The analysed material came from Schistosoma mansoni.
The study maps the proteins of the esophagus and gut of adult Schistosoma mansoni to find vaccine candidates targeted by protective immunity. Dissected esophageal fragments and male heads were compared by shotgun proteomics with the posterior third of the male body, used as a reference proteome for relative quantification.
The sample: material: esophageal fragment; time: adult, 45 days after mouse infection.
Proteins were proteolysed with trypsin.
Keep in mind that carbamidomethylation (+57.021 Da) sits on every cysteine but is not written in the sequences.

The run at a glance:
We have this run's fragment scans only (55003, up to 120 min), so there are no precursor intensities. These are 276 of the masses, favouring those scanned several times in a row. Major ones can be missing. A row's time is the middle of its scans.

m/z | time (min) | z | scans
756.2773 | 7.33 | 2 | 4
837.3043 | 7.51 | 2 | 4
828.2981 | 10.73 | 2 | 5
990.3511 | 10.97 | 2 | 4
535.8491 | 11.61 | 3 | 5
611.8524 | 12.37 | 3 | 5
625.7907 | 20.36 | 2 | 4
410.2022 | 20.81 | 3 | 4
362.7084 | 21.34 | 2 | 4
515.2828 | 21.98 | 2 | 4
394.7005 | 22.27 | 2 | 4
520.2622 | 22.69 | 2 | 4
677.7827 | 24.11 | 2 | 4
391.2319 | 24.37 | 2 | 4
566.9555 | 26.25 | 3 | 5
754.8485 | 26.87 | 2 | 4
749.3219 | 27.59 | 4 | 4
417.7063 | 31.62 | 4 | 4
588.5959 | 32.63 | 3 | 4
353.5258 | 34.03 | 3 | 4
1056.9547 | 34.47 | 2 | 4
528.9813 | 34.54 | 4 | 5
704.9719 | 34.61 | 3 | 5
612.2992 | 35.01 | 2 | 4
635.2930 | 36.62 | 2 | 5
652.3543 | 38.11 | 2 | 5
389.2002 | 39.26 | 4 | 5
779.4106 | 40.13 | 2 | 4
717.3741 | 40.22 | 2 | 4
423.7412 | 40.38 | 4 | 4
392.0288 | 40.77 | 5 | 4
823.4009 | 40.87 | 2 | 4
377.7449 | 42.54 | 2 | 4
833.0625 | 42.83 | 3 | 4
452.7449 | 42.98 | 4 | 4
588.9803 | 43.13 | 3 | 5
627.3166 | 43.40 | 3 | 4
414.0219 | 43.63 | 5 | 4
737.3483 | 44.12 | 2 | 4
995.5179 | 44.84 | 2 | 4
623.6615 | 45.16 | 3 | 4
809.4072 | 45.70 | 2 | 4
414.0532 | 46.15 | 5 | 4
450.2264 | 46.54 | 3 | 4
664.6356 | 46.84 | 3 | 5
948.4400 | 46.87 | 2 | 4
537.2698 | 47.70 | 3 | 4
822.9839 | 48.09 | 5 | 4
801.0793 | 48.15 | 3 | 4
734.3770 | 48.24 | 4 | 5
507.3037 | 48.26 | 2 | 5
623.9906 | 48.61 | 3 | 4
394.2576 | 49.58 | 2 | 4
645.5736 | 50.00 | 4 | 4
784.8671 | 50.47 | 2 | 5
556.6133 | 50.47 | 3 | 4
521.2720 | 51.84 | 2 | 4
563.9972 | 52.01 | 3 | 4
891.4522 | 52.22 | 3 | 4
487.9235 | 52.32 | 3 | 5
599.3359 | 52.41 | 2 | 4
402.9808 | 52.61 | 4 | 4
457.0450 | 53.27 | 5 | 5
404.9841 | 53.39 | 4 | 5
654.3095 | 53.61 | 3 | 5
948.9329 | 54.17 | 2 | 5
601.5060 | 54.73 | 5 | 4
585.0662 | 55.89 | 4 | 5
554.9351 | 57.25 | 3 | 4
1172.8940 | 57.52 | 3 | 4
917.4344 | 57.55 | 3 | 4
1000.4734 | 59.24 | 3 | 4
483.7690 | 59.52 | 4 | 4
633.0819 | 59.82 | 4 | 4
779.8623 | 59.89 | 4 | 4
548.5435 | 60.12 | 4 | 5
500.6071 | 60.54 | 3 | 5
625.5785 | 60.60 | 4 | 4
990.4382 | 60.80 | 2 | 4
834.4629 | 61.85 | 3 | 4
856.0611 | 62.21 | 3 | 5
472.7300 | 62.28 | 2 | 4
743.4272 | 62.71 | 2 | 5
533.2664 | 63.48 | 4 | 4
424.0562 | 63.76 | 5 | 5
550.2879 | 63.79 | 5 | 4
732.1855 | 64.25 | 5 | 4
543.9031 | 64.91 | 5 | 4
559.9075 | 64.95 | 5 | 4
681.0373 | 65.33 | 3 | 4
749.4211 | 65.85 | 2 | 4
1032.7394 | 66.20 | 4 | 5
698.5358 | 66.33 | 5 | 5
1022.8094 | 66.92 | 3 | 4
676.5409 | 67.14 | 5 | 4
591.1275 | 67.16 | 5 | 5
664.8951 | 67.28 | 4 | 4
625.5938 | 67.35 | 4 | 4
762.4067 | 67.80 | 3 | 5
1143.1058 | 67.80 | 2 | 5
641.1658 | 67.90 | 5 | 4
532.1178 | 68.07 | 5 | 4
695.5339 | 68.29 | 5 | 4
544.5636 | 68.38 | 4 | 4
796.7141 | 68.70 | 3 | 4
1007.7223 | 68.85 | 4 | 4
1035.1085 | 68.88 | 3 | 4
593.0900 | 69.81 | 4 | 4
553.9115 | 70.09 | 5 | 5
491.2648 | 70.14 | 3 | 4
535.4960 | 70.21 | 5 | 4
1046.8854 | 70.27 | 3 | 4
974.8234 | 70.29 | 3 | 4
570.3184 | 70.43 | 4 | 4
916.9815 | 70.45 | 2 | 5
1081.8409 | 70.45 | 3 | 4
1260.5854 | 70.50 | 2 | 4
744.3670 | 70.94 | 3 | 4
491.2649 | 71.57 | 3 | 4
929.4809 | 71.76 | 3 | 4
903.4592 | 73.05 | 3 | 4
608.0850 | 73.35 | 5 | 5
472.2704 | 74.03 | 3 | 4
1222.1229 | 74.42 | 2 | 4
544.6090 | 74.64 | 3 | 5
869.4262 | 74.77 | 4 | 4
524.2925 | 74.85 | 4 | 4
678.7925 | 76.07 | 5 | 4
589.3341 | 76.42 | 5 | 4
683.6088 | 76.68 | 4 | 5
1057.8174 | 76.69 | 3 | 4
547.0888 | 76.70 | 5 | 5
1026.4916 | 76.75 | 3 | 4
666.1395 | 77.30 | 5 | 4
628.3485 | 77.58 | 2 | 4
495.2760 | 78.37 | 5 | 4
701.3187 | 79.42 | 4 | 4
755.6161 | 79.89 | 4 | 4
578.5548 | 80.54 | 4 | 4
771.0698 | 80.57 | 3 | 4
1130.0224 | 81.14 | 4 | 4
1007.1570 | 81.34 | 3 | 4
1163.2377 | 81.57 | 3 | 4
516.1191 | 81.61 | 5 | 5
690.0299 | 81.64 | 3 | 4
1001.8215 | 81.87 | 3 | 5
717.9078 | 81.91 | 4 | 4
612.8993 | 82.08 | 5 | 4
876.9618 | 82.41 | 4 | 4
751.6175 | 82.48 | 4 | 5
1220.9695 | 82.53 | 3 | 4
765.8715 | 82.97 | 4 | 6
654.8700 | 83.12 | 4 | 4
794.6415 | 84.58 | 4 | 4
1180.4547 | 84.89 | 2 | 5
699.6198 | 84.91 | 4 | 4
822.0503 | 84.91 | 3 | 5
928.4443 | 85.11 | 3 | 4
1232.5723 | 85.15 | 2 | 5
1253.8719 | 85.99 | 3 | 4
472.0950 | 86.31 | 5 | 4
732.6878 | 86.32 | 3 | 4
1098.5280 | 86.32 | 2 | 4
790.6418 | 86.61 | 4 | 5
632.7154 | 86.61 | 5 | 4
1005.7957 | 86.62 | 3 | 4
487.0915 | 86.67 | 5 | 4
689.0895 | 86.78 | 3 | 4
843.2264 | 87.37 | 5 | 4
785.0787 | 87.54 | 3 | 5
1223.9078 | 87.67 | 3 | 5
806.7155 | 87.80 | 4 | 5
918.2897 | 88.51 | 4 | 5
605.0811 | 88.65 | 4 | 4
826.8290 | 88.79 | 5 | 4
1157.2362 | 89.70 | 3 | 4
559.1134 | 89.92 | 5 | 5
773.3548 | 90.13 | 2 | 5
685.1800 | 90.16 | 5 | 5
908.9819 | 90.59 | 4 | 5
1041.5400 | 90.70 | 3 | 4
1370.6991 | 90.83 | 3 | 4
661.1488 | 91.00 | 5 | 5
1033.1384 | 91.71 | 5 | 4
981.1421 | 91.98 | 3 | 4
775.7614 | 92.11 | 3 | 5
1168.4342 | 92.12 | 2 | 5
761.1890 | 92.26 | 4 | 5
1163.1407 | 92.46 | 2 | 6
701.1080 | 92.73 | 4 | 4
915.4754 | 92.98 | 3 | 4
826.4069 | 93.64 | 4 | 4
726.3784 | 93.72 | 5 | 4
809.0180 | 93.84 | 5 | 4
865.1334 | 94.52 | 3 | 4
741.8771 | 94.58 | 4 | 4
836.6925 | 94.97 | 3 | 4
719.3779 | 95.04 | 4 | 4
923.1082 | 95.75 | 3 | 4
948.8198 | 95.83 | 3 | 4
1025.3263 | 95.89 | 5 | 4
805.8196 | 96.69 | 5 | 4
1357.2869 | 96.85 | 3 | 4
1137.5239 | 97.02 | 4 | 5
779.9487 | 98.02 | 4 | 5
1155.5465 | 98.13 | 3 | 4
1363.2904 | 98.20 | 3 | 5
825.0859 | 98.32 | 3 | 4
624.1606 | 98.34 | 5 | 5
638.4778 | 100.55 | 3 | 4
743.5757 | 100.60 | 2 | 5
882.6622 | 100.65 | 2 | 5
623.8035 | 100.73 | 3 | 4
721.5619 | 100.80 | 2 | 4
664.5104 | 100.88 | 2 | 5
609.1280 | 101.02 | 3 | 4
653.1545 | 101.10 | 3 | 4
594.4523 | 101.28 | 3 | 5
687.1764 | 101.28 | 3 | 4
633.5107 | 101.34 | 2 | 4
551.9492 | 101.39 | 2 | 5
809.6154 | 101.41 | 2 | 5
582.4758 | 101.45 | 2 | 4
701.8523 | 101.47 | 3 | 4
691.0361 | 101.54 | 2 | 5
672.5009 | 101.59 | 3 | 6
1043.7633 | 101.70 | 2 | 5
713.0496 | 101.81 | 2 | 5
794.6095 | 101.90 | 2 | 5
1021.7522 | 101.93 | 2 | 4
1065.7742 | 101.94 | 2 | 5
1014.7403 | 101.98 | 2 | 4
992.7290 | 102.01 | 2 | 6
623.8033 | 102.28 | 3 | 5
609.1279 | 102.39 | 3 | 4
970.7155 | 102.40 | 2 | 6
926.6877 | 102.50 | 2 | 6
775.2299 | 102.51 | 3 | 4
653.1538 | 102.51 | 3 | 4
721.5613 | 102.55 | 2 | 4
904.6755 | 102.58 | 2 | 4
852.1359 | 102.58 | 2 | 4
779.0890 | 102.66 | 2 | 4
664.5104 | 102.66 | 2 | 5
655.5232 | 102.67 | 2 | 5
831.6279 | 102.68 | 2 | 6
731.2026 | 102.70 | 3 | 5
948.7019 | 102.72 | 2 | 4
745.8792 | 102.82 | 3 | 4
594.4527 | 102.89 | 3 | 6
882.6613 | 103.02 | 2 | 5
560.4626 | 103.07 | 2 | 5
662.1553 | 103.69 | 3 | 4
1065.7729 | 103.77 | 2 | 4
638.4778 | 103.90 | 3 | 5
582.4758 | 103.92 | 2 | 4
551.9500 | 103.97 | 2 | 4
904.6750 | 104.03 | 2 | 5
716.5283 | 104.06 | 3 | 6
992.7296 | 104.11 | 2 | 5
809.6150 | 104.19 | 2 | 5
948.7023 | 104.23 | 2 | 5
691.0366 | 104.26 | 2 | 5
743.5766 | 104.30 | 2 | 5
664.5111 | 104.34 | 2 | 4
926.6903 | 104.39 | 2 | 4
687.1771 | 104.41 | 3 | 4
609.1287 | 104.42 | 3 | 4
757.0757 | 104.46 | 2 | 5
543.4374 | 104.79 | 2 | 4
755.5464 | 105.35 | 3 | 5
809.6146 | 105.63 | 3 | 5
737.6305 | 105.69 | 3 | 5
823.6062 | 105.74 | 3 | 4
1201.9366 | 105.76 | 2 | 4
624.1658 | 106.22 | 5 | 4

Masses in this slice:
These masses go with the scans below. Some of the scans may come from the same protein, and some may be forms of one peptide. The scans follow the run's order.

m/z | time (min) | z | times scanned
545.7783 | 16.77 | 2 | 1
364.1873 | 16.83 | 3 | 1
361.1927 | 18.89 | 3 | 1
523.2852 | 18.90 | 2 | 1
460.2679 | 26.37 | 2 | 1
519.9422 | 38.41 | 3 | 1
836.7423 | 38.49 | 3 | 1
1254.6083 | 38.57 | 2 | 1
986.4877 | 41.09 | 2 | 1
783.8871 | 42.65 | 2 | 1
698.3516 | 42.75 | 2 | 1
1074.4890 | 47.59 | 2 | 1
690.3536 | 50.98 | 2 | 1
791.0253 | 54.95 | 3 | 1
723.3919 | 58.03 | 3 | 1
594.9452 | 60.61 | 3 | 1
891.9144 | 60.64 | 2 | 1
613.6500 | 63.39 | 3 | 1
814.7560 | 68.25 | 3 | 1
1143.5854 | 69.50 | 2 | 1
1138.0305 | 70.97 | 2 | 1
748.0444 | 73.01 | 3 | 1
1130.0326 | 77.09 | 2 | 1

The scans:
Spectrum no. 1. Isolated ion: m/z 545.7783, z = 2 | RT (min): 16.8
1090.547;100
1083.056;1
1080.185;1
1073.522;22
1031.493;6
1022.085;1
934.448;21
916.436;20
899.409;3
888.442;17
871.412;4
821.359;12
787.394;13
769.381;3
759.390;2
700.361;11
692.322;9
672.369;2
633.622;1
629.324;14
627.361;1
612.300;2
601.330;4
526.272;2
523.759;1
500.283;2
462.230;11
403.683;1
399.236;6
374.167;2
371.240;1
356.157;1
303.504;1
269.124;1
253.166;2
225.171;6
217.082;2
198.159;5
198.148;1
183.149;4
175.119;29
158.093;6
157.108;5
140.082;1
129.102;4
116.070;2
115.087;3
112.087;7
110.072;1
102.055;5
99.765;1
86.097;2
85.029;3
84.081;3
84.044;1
Sequence: RLETEASER (0.99)
Source protein: Paramyosin (A0A3Q0KFC9)
Labelled peaks:
84.044,imm E-H2O
86.097,imm L/I
102.055,imm E
112.087,imm R-NH3
157.108,y1-H2O
158.093,y1-NH3
175.119,y1
217.082,internal-SE
253.166,b2-NH3
371.240,a3
374.167,y3-NH3
399.236,b3
462.230,y4
500.283,b4
601.330,a5
612.300,b5-NH3
629.324,b5
672.369,a6
692.322,y6
700.361,b6
769.381,b7-H2O
787.394,b7
821.359,y7
888.442,a8
899.409,b8-NH3
916.436,b8
934.448,y8
1090.547,precursor

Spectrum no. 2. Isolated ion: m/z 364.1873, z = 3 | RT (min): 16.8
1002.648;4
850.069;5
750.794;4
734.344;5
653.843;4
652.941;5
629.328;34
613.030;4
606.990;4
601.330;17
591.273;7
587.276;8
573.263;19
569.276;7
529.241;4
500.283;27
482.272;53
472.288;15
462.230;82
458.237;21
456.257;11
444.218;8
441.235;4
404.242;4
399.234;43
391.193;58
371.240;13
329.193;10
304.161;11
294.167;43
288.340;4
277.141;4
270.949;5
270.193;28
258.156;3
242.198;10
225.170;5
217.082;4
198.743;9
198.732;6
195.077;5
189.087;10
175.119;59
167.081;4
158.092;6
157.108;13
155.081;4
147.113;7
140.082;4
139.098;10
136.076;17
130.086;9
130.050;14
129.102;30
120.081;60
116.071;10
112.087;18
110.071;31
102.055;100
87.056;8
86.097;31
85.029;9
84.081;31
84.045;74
Same neutral mass as scan 1, in a different charge state and at about the same time. The peaks in common include that scan's b3, b4, b5, y1 and y4.
Sequence: RLETEASER (0.99)
Source protein: Paramyosin (A0A3Q0KFC9)
Labelled peaks:
84.045,imm E-H2O
86.097,imm L/I
102.055,imm E
112.087,imm R-NH3
157.108,y1-H2O
158.092,y1-NH3
175.119,y1
189.087,internal-SE-CO
217.082,internal-SE
242.198,a2
270.193,b2
304.161,y2
371.240,a3
391.193,y3
399.234,b3
444.218,y4-H2O
462.230,y4
472.288,a4
482.272,b4-H2O
500.283,b4
573.263,y5-H2O
591.273,y5
601.330,a5
629.328,b5

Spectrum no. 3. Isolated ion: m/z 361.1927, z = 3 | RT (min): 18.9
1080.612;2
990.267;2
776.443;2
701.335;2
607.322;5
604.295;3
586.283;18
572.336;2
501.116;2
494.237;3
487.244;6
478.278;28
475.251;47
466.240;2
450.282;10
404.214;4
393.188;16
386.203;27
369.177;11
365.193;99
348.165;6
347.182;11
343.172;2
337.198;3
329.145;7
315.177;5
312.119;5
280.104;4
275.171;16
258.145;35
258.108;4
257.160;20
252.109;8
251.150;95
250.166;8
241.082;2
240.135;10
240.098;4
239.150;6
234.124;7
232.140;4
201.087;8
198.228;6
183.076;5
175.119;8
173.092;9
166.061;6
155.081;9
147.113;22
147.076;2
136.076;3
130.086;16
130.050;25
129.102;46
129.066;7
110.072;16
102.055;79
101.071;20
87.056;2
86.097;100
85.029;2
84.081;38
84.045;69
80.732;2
Sequence: LHNLEAEQK (0.99)
Source protein: Paramyosin (A0A3Q0KFC9)
Labelled peaks:
84.045,imm E-H2O
84.081,imm K-NH3
86.097,imm L/I
87.056,imm N
101.071,imm Q
102.055,imm E
110.072,imm H
129.102,y1-H2O
130.086,y1-NH3
147.113,y1
173.092,internal-EA-CO
183.076,internal-EA-H2O
201.087,internal-EA
240.098,internal-EQ-H2O
251.150,b2
252.109,internal-HN
257.160,y2-H2O
258.108,internal-EQ
258.145,y2-NH3
275.171,y2
329.145,internal-AEQ
337.198,a3
347.182,b3-H2O
348.165,b3-NH3
365.193,b3
386.203,y3-H2O
404.214,y3
450.282,a4
475.251,y4
478.278,b4
494.237,internal-HNLE
586.283,y5-H2O
604.295,y5
607.322,b5

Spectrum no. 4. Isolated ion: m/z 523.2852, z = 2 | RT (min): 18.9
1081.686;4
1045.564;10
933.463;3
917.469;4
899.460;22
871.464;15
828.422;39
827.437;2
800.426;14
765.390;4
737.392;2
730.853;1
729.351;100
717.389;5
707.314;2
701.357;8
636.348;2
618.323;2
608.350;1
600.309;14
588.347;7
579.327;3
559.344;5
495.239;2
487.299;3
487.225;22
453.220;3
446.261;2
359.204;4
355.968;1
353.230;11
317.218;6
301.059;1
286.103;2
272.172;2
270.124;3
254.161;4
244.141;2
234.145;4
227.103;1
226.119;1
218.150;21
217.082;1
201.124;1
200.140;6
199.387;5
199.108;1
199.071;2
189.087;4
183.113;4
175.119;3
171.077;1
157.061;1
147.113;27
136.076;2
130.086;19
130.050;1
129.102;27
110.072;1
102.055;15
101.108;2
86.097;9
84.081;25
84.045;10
Sequence: SRQDIEVAK (0.99)
Source protein: Paramyosin (A0A3Q0KFC9)
Labelled peaks:
84.045,imm E-H2O
84.081,imm K-NH3
86.097,imm L/I
101.108,imm K
102.055,imm E
129.102,y1-H2O
130.086,y1-NH3
147.113,y1
200.140,y2-H2O
201.124,y2-NH3
218.150,y2
244.141,b2
317.218,y3
446.261,y4
487.225,b4
559.344,y5
600.309,b5
701.357,a6
729.351,b6
800.426,a7
828.422,b7
871.464,a8
899.460,b8
1045.564,precursor
Likely also present: RPVPEGESSESSEETKSPR (4+, m/z 522.75): y1 175.119, b2 254.161, y2 272.172, b3 353.230, y3 359.204, y4 487.299, b5 579.327, y5 588.347, b6 636.348, y6 717.389, b7 765.390, y8 933.463

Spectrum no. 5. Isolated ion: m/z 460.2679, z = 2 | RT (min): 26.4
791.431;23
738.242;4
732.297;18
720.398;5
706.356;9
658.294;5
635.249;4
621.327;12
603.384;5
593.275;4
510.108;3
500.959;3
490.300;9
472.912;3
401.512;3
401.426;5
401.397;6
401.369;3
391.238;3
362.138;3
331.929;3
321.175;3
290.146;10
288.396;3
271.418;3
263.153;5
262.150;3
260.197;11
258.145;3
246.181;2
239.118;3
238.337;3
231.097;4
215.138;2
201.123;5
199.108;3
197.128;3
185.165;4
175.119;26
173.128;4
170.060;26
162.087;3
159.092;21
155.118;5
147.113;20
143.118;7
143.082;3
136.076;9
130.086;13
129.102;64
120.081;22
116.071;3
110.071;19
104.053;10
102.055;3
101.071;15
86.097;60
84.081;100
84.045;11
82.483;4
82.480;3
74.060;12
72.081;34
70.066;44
Sequence: KAVTEMLK (0.99)
Source protein: Paramyosin (A0A3Q0KFC9)
Labelled peaks:
72.081,imm V
74.060,imm T
84.045,imm E-H2O
84.081,imm K-NH3
86.097,imm L/I
102.055,imm E
104.053,imm M
129.102,y1-H2O
130.086,y1-NH3
147.113,y1
260.197,y2
362.138,internal-TEM
391.238,y3
621.327,y5
720.398,y6
791.431,y7

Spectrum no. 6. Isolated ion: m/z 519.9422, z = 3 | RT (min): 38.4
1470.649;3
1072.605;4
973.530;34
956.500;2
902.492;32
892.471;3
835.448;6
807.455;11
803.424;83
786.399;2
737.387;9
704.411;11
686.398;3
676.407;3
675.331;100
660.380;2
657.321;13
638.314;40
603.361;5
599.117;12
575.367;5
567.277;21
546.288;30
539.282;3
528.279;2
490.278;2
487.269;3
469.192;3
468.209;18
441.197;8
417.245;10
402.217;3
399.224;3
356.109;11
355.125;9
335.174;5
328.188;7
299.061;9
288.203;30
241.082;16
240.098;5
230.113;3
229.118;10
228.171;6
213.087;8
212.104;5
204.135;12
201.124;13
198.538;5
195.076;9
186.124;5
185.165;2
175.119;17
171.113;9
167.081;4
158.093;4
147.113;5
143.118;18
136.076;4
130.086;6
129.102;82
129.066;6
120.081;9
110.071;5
Sequence: QEDLVAVKEEELR (0.99)
Source protein: Paramyosin (A0A3Q0KFC9)
Labelled peaks:
143.118,internal-VA-CO
158.093,y1-NH3
171.113,internal-VA
175.119,y1
201.124,internal-DL-CO
228.171,internal-VK
229.118,internal-DL
230.113,a2
240.098,b2-H2O
241.082,b2-NH3
288.203,y2
328.188,internal-DLV
355.125,b3-H2O
356.109,b3-NH3
399.224,internal-DLVA
402.217,y6++
417.245,y3
468.209,b4-H2O
469.192,b4-NH3
487.269,y8++
528.279,y4-H2O
546.288,y4
567.277,b5-H2O
638.314,b6-H2O
657.321,y5-H2O
675.331,y5
737.387,b7-H2O
786.399,y6-NH3
803.424,y6
902.492,y7
956.500,y8-NH3
973.530,y8
1072.605,y9

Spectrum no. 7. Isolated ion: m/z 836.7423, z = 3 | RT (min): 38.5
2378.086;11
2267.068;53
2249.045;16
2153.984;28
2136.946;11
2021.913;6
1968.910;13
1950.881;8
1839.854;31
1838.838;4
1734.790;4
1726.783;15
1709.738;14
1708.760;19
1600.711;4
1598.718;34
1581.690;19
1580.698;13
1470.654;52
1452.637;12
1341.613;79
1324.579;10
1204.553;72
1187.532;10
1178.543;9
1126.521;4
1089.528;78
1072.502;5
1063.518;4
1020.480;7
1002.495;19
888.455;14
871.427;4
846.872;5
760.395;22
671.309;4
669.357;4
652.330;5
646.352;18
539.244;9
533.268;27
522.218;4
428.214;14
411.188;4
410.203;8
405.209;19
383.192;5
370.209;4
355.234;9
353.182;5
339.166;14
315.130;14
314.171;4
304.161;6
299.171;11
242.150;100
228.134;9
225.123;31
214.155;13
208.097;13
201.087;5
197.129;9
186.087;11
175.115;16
Sequence: IQLNAELQQEHDSNQNLQTER (0.99)
Source protein: Paramyosin (A0A3Q0KFC9)
Labelled peaks:
186.087,internal-NA
201.087,internal-AE
214.155,a2
225.123,b2-NH3
228.134,internal-LN
242.150,b2
299.171,internal-LNA
304.161,y2
314.171,internal-AEL
315.130,internal-NAE
355.234,b3
370.209,internal-LQQ
405.209,y3
428.214,internal-LNAE
533.268,y4
646.352,y5
652.330,b6-NH3
669.357,b6
671.309,y11++
760.395,y6
871.427,y7-NH3
888.455,y7
1002.495,y8
1020.480,y17++
1072.502,y9-NH3
1089.528,y9
1187.532,y10-NH3
1204.553,y10
1324.579,y11-NH3
1341.613,y11
1452.637,y12-H2O
1470.654,y12
1580.698,y13-H2O
1581.690,y13-NH3
1598.718,y13
1708.760,y14-H2O
1709.738,y14-NH3
1726.783,y14
1839.854,y15
1950.881,y16-H2O
1968.910,y16
2021.913,y17-H2O
2136.946,y18-NH3
2153.984,y18
2249.045,y19-H2O
2267.068,y19
2378.086,y20-NH3

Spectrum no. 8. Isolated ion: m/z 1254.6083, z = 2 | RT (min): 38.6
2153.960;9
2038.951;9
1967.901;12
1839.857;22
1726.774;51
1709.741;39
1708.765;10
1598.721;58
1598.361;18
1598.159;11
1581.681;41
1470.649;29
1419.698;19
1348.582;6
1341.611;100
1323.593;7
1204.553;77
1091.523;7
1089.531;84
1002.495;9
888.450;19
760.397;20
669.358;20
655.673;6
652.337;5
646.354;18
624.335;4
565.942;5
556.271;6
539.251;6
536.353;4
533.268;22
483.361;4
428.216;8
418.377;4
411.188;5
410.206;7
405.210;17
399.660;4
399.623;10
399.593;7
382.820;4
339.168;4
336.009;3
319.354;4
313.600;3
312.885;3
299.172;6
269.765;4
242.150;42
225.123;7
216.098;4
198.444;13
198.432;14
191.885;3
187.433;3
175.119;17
The same neutral mass as scan 7, at another charge and at about the same time. Recurring here: that scan's y9, y10, y11, y12, y13, y14, y15 and y18.
Sequence: IQLNAELQQEHDSNQNLQTER (0.99)
Source protein: Paramyosin (A0A3Q0KFC9)
Labelled peaks:
175.119,y1
225.123,b2-NH3
242.150,b2
299.172,internal-LNA
405.210,y3
428.216,internal-LNAE
533.268,y4
646.354,y5
652.337,b6-NH3
669.358,b6
760.397,y6
888.450,y7
1002.495,y8
1089.531,y9
1204.553,y10
1323.593,y11-H2O
1341.611,y11
1419.698,b12
1470.649,y12
1581.681,y13-NH3
1598.721,y13
1708.765,y14-H2O
1709.741,y14-NH3
1726.774,y14
1839.857,y15
2153.960,y18

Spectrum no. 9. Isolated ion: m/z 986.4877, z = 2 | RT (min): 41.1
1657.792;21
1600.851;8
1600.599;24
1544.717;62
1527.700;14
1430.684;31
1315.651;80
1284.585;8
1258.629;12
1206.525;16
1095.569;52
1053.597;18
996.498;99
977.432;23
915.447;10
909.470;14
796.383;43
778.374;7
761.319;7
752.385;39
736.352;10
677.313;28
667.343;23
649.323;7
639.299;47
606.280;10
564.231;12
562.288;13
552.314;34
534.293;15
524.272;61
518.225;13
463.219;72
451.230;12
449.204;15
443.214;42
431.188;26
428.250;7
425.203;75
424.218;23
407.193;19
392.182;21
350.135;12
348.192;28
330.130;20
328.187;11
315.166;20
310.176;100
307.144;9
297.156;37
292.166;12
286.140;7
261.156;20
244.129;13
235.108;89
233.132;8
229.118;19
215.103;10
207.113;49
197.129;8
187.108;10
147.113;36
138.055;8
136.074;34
Sequence: VSQLNDGYVSIEDKYNK (0.99)
Source protein: Paramyosin (A0A3Q0KFC9)
Labelled peaks:
136.074,imm Y
147.113,y1
187.108,b2
244.129,y2-NH3
261.156,y2
292.166,internal-KY
297.156,b3-H2O
315.166,b3
407.193,y3-NH3
424.218,y3
428.250,b4
552.314,y4
649.323,y5-H2O
667.343,y5
778.374,y6-H2O
796.383,y6
909.470,y7
996.498,y8
1095.569,y9
1258.629,y10
1315.651,y11
1430.684,y12
1527.700,y13-NH3
1544.717,y13
1657.792,y14

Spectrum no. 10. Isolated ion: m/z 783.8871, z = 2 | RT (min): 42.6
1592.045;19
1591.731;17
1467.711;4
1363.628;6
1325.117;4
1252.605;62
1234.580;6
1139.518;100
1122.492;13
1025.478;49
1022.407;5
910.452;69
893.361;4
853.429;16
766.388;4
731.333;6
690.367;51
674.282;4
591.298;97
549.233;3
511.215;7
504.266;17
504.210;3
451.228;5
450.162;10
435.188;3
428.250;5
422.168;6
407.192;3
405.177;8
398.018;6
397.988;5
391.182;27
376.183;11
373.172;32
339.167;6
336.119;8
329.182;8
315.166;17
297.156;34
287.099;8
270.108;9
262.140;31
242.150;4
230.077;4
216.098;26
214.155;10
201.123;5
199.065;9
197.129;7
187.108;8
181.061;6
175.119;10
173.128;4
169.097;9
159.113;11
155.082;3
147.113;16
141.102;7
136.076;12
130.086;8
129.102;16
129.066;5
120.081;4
Compared with scan 9, the neutral mass is about 405.20 Da lighter. Shared peaks include that scan's b2, b3, b4 and y1. Shifted by that mass: that scan's y5 to 262.140 (y2 here), y6 to 391.182 (y3 here), y7 to 504.266 (y4 here), y8 to 591.298 (y5 here), y9 to 690.367 (y6 here).
Sequence: VSQLNDGYVSIEDK (0.99)
Source protein: Paramyosin (A0A3Q0KFC9)
Labelled peaks:
129.102,y1-H2O
130.086,y1-NH3
136.076,imm Y
147.113,y1
159.113,a2
169.097,b2-H2O
173.128,internal-SI-CO
187.108,b2
201.123,internal-SI
214.155,internal-QL-CO
216.098,internal-SQ
230.077,internal-ND
242.150,internal-QL
262.140,y2
287.099,internal-NDG
297.156,b3-H2O
315.166,b3
329.182,internal-SQL
336.119,internal-DGY
373.172,y3-H2O
391.182,y3
407.192,internal-GYVS
428.250,b4
435.188,internal-DGYV
450.162,internal-NDGY
504.266,y4
591.298,y5
690.367,y6
853.429,y7
910.452,y8
1025.478,y9
1122.492,y10-NH3
1139.518,y10
1252.605,y11
1363.628,y12-NH3

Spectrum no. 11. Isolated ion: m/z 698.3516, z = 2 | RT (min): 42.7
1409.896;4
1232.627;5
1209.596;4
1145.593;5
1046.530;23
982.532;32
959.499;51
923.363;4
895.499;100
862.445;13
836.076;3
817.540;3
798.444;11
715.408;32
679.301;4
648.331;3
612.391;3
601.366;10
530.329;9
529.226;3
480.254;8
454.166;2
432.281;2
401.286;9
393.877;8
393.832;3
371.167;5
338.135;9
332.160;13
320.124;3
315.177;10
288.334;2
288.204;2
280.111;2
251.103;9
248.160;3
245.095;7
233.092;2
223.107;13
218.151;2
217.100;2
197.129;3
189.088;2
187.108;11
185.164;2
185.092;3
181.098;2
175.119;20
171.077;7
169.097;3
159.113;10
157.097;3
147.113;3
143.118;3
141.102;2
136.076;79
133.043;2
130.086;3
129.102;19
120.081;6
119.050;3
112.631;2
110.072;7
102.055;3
Sequence: VSYSPM[Oxidation]NAELLR (0.99)
Source protein: Paramyosin (A0A3Q0KFC9)
Labelled peaks:
102.055,imm E
136.076,imm Y
157.097,internal-SP-CO
159.113,a2
169.097,b2-H2O
175.119,y1
185.092,internal-SP
187.108,b2
217.100,internal-PM[Oxidation]-CO
223.107,internal-SY-CO
233.092,internal-SY-H2O
245.095,internal-PM[Oxidation]
251.103,internal-SY
288.204,y2
320.124,internal-SYS-H2O
332.160,b3-H2O
338.135,internal-SYS
401.286,y3
480.254,y8++
530.329,y4
601.366,y5
715.408,y6
798.444,y7-CH4SO
862.445,y7
895.499,y8-CH4SO
959.499,y8
982.532,y9-CH4SO
1046.530,y9
1145.593,y10-CH4SO
1209.596,y10
1232.627,y11-CH4SO

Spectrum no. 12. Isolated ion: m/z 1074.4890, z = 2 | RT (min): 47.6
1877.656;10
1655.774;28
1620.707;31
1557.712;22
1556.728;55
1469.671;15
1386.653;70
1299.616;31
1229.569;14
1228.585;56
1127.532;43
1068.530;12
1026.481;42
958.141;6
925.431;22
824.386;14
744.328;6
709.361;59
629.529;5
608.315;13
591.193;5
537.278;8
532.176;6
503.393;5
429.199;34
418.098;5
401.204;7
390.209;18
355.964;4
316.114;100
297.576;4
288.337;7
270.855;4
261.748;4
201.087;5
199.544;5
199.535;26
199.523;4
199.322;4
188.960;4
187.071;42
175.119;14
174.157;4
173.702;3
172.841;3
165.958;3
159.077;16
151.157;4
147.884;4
Sequence: DAEIVSM[Oxidation]SATTTTDTAFGSAR (0.99)
Source protein: Paramyosin (A0A3Q0KFC9)
Labelled peaks:
159.077,a2
175.119,y1
187.071,b2
201.087,internal-AE
316.114,b3
390.209,y4
401.204,a4
429.199,b4
537.278,y5
608.315,y6
709.361,y7
744.328,b7-H2O
824.386,y8
925.431,y9
1026.481,y10
1127.532,y11
1228.585,y12
1299.616,y13
1386.653,y14
1620.707,y16

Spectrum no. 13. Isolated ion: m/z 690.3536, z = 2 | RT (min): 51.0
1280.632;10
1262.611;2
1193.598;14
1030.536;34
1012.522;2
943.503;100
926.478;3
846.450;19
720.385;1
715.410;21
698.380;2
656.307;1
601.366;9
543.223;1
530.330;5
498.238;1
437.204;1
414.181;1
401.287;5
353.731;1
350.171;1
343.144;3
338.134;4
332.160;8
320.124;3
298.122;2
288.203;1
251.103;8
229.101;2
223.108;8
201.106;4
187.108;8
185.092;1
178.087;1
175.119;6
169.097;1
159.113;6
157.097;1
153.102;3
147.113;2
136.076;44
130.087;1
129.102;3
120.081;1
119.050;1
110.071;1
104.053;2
Against scan 11, this peptide measures about 16.00 Da lighter. The peaks in common include scan 11's b2, y1, y2, y3, y4, y5 and y6. Shifted by that mass: scan 11's y7 to 846.450, y8 to 943.503, y9 to 1030.536, y10 to 1193.598.
Sequence: VSYSPMNAELLR (0.99)
Source protein: Paramyosin (A0A3Q0KFC9)
Labelled peaks:
104.053,imm M
136.076,imm Y
157.097,internal-SP-CO
159.113,a2
169.097,b2-H2O
175.119,y1
185.092,internal-SP
187.108,b2
201.106,internal-PM-CO
223.108,internal-SY-CO
229.101,internal-PM
251.103,internal-SY
288.203,y2
320.124,internal-SYS-H2O
332.160,b3-H2O
338.134,internal-SYS
343.144,internal-PMN
350.171,b3
401.287,y3
414.181,internal-PMNA
437.204,b4
530.330,y4
543.223,internal-PMNAE
601.366,y5
656.307,internal-PMNAEL
698.380,y6-NH3
715.410,y6
846.450,y7
926.478,y8-NH3
943.503,y8
1012.522,y9-H2O
1030.536,y9
1193.598,y10
1262.611,y11-H2O
1280.632,y11

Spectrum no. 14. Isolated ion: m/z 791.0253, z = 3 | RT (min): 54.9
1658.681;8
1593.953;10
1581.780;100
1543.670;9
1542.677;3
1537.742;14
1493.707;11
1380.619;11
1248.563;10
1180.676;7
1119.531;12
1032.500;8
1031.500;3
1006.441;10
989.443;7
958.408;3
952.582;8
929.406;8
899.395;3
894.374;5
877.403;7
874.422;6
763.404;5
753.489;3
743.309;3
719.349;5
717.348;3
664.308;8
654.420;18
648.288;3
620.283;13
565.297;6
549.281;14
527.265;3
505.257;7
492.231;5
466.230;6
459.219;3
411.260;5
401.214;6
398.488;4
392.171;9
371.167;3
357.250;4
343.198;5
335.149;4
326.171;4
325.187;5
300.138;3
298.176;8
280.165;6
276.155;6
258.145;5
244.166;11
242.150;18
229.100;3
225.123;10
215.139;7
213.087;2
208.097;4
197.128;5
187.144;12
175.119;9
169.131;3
Sequence: LQTLEEDYMELENRDSEEK (0.99)
Source protein: Paramyosin (A0A3Q0KFC9)
Labelled peaks:
225.123,b2-NH3
242.150,b2
258.145,y2-H2O
276.155,y2
325.187,b3-H2O
326.171,b3-NH3
343.198,b3
492.231,y4
877.403,y7
958.408,y15++
1006.441,y8
1119.531,y9
1248.563,y10
1542.677,y12
Likely also present: QSVENTSTQTDPMAQVPTVLPK (3+, m/z 791.07): y2 244.166, y3 357.250, y6 654.420, y7 753.489, y9 952.582, y11 1180.676

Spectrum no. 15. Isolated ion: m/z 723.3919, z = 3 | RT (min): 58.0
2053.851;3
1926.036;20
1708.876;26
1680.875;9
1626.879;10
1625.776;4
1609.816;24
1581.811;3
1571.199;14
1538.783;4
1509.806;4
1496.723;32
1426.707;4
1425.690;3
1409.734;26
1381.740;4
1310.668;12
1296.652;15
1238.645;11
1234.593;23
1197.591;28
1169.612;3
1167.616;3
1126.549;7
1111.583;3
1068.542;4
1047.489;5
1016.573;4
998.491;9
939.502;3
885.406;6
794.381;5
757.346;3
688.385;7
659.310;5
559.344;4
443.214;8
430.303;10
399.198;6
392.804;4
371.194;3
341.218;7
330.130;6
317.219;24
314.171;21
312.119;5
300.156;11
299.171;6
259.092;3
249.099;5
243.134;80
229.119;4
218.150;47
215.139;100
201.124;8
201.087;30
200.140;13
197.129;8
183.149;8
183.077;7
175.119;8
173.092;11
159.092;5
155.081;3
Sequence: LEAEVAQLQNRLDEEIVAK (0.99)
Source protein: Paramyosin (A0A3Q0KFC9)
Labelled peaks:
173.092,internal-EA-CO
183.077,internal-EA-H2O
200.140,y2-H2O
201.087,internal-EA
201.124,y2-NH3
215.139,a2
218.150,y2
229.119,internal-EV
243.134,b2
259.092,internal-EE
299.171,internal-VAQ
300.156,internal-AEV
312.119,internal-EAE-H2O
314.171,b3
317.219,y3
330.130,internal-EAE
371.194,internal-AEVA
430.303,y4
443.214,b4
559.344,y5
688.385,y6
1169.612,y10-NH3
1609.816,b14
1626.879,y14
1926.036,y17

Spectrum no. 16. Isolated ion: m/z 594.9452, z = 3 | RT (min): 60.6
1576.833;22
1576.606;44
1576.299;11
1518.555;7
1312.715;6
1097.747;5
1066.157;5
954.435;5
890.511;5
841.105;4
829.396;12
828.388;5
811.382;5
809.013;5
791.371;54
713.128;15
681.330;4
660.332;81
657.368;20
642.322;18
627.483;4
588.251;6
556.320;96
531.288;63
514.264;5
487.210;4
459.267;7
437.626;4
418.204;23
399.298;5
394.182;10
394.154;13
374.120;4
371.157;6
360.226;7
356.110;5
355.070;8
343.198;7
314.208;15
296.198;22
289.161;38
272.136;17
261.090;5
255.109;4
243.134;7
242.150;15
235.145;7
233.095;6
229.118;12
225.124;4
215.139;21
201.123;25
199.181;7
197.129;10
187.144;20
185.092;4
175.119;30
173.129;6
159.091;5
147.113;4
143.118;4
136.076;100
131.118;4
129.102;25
Relative to scan 14, the neutral mass is about 588.24 Da lighter. The peaks in common include that scan's b2 and b3. Shifted by that mass: scan 14's y7 to 289.161 (y2 here), y8 to 418.204 (y3 here), y9 to 531.288 (y4 here), y10 to 660.332 (y5 here), y12 to 954.435 (y7 here).
Sequence: LQTLEEDYMELENR (0.99)
Source protein: Paramyosin (A0A3Q0KFC9)
Labelled peaks:
136.076,imm Y
175.119,y1
187.144,internal-TL-CO
197.129,internal-TL-H2O
215.139,internal-TL
225.124,b2-NH3
233.095,internal-ME-CO
242.150,b2
243.134,internal-LE
261.090,internal-ME
272.136,y2-NH3
289.161,y2
343.198,b3
356.110,internal-EED-H2O
374.120,internal-EED
418.204,y3
514.264,y4-NH3
531.288,y4
642.322,y5-H2O
660.332,y5
791.371,y6
811.382,b7-H2O
829.396,b7
954.435,y7

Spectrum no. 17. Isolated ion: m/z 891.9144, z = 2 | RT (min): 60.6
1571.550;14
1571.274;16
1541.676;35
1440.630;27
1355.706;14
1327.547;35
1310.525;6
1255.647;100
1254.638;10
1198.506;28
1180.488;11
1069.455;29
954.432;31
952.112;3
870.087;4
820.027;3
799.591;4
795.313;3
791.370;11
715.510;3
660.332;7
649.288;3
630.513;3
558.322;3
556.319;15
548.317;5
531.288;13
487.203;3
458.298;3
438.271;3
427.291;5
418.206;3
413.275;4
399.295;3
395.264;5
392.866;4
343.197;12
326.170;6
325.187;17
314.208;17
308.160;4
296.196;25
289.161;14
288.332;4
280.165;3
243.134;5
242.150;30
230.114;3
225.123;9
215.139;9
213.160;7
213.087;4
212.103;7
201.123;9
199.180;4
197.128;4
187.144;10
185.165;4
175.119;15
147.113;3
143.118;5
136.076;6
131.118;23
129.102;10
Same neutral mass as scan 16, at another charge and at about the same time. Shared peaks include scan 16's b3, y1, y2, y3, y4, y5, y6 and y7.
Sequence: LQTLEEDYMELENR (0.99)
Source protein: Paramyosin (A0A3Q0KFC9)
Labelled peaks:
136.076,imm Y
175.119,y1
187.144,internal-TL-CO
197.128,internal-TL-H2O
212.103,internal-QT-H2O
215.139,internal-TL
225.123,b2-NH3
230.114,internal-QT
242.150,b2
243.134,internal-LE
289.161,y2
325.187,b3-H2O
326.170,b3-NH3
343.197,b3
418.206,y3
438.271,b4-H2O
487.203,internal-LEED
531.288,y4
660.332,y5
791.370,y6
954.432,y7
1069.455,y8
1180.488,y9-H2O
1198.506,y9
1310.525,y10-NH3
1327.547,y10
1440.630,y11
1541.676,y12
Likely also present: LSLIVPSGENLTPGINR (2+, m/z 890.50): b2 201.123, b3 314.208, b4 427.291, y5 556.319, y12 1254.638

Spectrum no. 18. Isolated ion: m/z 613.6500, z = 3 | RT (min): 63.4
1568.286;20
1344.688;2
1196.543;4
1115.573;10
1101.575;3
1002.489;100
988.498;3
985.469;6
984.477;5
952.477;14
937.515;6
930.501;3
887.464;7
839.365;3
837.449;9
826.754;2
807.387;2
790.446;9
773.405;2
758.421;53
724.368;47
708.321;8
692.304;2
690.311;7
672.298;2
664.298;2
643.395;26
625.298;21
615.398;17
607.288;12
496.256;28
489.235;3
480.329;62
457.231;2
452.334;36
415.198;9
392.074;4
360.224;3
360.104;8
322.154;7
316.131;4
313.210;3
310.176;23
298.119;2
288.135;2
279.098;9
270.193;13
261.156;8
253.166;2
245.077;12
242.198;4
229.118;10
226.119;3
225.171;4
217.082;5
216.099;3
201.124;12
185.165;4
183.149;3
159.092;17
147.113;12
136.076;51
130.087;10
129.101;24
Sequence: RLPIYDEDIVEWYK (0.99)
Source protein: Paramyosin (A0A3Q0KFC9)
Labelled peaks:
129.101,y1-H2O
130.087,y1-NH3
136.076,imm Y
147.113,y1
159.092,imm W
201.124,internal-DI-CO
217.082,internal-DE-CO
229.118,internal-DI
242.198,a2
245.077,internal-DE
253.166,b2-NH3
270.193,b2
279.098,internal-YD
288.135,internal-EW-CO
298.119,internal-EW-H2O
310.176,y2
316.131,internal-EW
360.104,internal-DED
415.198,internal-VEW
452.334,a4
457.231,internal-EDIV
480.329,b4
489.235,internal-PIYD
496.256,y3
607.288,y4-H2O
615.398,a5
625.298,y4
643.395,b5
724.368,y5
758.421,b6
837.449,y6
887.464,b7
952.477,y7
984.477,b8-H2O
985.469,b8-NH3
1002.489,b8
1115.573,b9
1196.543,y9
Likely also present: KFDESTVQNDITHFPFSVVNK (4+, m/z 613.81): y2 261.156, y3 360.224, b6 708.321, y7 790.446, b7 807.387, y8 937.515

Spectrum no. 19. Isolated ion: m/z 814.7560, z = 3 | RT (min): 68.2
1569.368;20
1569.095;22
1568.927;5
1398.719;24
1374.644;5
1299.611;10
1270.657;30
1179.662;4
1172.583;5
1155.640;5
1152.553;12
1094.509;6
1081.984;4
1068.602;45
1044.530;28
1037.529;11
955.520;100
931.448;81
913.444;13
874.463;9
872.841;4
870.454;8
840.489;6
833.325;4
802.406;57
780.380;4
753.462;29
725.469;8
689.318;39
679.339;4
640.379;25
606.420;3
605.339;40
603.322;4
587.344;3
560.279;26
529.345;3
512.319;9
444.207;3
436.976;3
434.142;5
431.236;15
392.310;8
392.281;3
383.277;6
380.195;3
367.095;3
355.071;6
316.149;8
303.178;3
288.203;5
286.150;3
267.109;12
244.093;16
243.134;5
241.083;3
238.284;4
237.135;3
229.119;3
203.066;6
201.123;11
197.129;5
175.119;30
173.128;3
Sequence: RLLEQISDLSDQLELEEQQR (0.99)
Source protein: Paramyosin (A0A3Q0KFC9)
Labelled peaks:
173.128,internal-IS-CO
175.119,y1
201.123,internal-IS
203.066,internal-SD
229.119,internal-DL
243.134,internal-LE
244.093,internal-DQ
286.150,y2-NH3
303.178,y2
316.149,internal-ISD
383.277,b3
431.236,y3
444.207,internal-QISD
512.319,b4
560.279,y4
640.379,b5
689.318,y5
725.469,a6
753.462,b6
802.406,y6
840.489,b7
913.444,y7-H2O
931.448,y7
955.520,b8
1044.530,y8
1068.602,b9
1155.640,b10
1172.583,y9
1270.657,b11
1374.644,y11
1398.719,b12
Likely also present: EHLLDATDQAVQDTLDGHFDYAGSLEELR (4+, m/z 815.39): b2 267.109, y2 288.203, b3 380.195, b6 679.339, y8 874.463, y9 1037.529, b10 1094.509, y10 1152.553

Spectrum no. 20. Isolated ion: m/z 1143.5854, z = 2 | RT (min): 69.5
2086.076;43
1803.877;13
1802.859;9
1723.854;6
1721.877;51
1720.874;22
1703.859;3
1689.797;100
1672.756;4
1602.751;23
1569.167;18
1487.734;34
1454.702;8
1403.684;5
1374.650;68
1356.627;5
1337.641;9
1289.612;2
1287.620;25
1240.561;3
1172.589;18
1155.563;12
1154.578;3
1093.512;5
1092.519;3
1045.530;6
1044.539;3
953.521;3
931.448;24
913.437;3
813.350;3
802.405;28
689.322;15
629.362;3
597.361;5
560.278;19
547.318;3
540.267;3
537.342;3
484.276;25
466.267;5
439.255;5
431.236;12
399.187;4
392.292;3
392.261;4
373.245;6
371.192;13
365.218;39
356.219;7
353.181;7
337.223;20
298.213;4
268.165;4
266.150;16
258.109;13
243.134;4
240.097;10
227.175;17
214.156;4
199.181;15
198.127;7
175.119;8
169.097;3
Relative to scan 19, this peptide measures about 156.09 Da lighter. The peaks in common include that scan's y3, y4, y5, y6, y7, y8, y9 and y11. Moved by the same mass: that scan's b5 to 484.276 (b4 here), b6 to 597.361 (b5 here).
Sequence: LLEQISDLSDQLELEEQQR (0.90)
Source protein: Paramyosin (A0A3Q0KFC9)
Labelled peaks:
175.119,y1
199.181,a2
227.175,b2
240.097,internal-EQ-H2O
243.134,internal-LE
258.109,internal-EQ
353.181,internal-LEQ-H2O
356.219,b3
371.192,internal-LEQ
431.236,y3
466.267,b4-H2O
484.276,b4
560.278,y4
597.361,b5
689.322,y5
802.405,y6
913.437,y7-H2O
931.448,y7
1044.539,y8
1154.578,y9-H2O
1155.563,y9-NH3
1172.589,y9
1287.620,y10
1356.627,y11-H2O
1374.650,y11
1487.734,y12
1602.751,y13
1672.756,y14-NH3
1689.797,y14

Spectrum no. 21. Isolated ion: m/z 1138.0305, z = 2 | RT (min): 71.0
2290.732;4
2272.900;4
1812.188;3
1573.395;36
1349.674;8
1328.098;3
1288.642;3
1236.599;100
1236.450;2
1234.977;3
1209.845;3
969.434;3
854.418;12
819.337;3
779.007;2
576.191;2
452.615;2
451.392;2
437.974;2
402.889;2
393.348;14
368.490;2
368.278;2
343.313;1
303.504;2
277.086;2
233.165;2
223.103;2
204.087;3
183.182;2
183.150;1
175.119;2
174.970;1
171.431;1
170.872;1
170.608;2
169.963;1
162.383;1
Sequence: FLSNGMM[Oxidation]ELPGIDEQQFFR (0.50) or FLSNGM[Oxidation]MELPGIDEQQFFR (0.40)
Source protein: Paramyosin (A0A3Q0KFC9)
Labelled peaks (top candidate):
175.119,y1
233.165,a2
277.086,internal-M[Oxidation]E
854.418,y6
969.434,y7
1236.599,y10
1349.674,y11

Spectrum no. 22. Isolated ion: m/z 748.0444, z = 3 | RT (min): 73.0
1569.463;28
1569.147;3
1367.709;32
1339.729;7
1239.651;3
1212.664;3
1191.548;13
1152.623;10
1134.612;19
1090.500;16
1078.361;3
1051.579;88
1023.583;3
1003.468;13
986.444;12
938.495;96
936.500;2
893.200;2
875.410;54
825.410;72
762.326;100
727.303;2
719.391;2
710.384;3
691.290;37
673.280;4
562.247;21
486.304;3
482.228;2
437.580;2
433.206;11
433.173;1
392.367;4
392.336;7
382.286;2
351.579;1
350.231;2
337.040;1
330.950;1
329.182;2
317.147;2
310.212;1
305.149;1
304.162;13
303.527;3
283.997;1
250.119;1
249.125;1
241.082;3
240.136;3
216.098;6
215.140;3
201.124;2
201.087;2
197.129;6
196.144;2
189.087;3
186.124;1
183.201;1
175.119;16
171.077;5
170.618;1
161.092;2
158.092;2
Sequence: [Gln->pyro-Glu]-QLTDRIDLLTSQLAEEEER (0.99)
Source protein: Paramyosin (A0A3Q0KFC9)
Labelled peaks:
158.092,y1-NH3
161.092,internal-TS-CO
171.077,internal-TS-H2O
175.119,y1
189.087,internal-TS
197.129,a2
201.087,internal-AE
215.140,internal-LT
216.098,internal-SQ
304.162,y2
317.147,internal-TSQ
329.182,internal-SQL
433.206,y3
562.247,y4
673.280,y5-H2O
691.290,y5
710.384,b6
762.326,y6
825.410,b7
875.410,y7
938.495,b8
986.444,y8-NH3
1003.468,y8
1023.583,a9
1051.579,b9
1090.500,y9
1134.612,b10-H2O
1152.623,b10
1191.548,y10
1239.651,b11
1339.729,a12
1367.709,b12

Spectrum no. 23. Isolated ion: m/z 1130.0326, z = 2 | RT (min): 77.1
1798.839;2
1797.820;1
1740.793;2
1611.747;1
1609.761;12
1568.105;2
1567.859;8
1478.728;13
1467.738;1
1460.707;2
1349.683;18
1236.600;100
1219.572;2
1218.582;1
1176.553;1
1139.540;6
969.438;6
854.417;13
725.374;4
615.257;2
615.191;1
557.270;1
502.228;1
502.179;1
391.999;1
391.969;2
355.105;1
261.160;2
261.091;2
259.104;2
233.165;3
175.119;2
Sequence: FLSNGMMELPGIDEQQFFR (0.99)
Source protein: Paramyosin (A0A3Q0KFC9)
Labelled peaks:
175.119,y1
233.165,a2
259.104,internal-SNG
261.091,internal-ME
261.160,b2
502.228,b5-NH3
725.374,y5
854.417,y6
969.438,y7
1139.540,y9
1218.582,y10-H2O
1219.572,y10-NH3
1236.600,y10
1349.683,y11
1460.707,y12-H2O
1478.728,y12
1609.761,y13
1740.793,y14
1797.820,y15

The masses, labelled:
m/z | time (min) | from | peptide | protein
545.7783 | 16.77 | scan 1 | RLETEASER | Paramyosin (A0A3Q0KFC9)
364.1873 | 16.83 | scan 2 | RLETEASER | Paramyosin (A0A3Q0KFC9)
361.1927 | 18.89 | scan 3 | LHNLEAEQK | Paramyosin (A0A3Q0KFC9)
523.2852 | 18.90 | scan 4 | SRQDIEVAK | Paramyosin (A0A3Q0KFC9)
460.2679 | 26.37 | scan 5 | KAVTEMLK | Paramyosin (A0A3Q0KFC9)
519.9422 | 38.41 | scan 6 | QEDLVAVKEEELR | Paramyosin (A0A3Q0KFC9)
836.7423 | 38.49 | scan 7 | IQLNAELQQEHDSNQNLQTER | Paramyosin (A0A3Q0KFC9)
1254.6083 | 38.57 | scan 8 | IQLNAELQQEHDSNQNLQTER | Paramyosin (A0A3Q0KFC9)
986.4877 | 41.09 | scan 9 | VSQLNDGYVSIEDKYNK | Paramyosin (A0A3Q0KFC9)
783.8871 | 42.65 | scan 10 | VSQLNDGYVSIEDK | Paramyosin (A0A3Q0KFC9)
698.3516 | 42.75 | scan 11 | VSYSPM[Oxidation]NAELLR | Paramyosin (A0A3Q0KFC9)
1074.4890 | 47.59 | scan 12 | DAEIVSM[Oxidation]SATTTTDTAFGSAR | Paramyosin (A0A3Q0KFC9)
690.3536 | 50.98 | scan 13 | VSYSPMNAELLR | Paramyosin (A0A3Q0KFC9)
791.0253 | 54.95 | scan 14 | LQTLEEDYMELENRDSEEK | Paramyosin (A0A3Q0KFC9)
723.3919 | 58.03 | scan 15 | LEAEVAQLQNRLDEEIVAK | Paramyosin (A0A3Q0KFC9)
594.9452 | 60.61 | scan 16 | LQTLEEDYMELENR | Paramyosin (A0A3Q0KFC9)
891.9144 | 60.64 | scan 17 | LQTLEEDYMELENR | Paramyosin (A0A3Q0KFC9)
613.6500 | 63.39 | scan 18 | RLPIYDEDIVEWYK | Paramyosin (A0A3Q0KFC9)
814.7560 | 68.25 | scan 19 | RLLEQISDLSDQLELEEQQR | Paramyosin (A0A3Q0KFC9)
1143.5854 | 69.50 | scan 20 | LLEQISDLSDQLELEEQQR | Paramyosin (A0A3Q0KFC9)
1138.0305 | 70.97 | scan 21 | FLSNGMM[Oxidation]ELPGIDEQQFFR (site uncertain) | Paramyosin (A0A3Q0KFC9)
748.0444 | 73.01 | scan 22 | [Gln->pyro-Glu]-QLTDRIDLLTSQLAEEEER | Paramyosin (A0A3Q0KFC9)
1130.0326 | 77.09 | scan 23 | FLSNGMMELPGIDEQQFFR | Paramyosin (A0A3Q0KFC9)

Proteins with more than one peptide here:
- Scans 1, 2, 3, 4, 5, 6, 7, 8, 9, 10, 11, 12, 13, 14, 15, 16, 17, 18, 19, 20, 21, 22 and 23: 18 peptides of Paramyosin (A0A3Q0KFC9). These scans cover residues 7-18, 129-142, 320-338, 628-648, 750-757, 855-867, 895-915, 922-940, 943-971, 985-1001, 1008-1026, 1054-1062, 1064-1072 and 1093-1111 of its 1994 residues.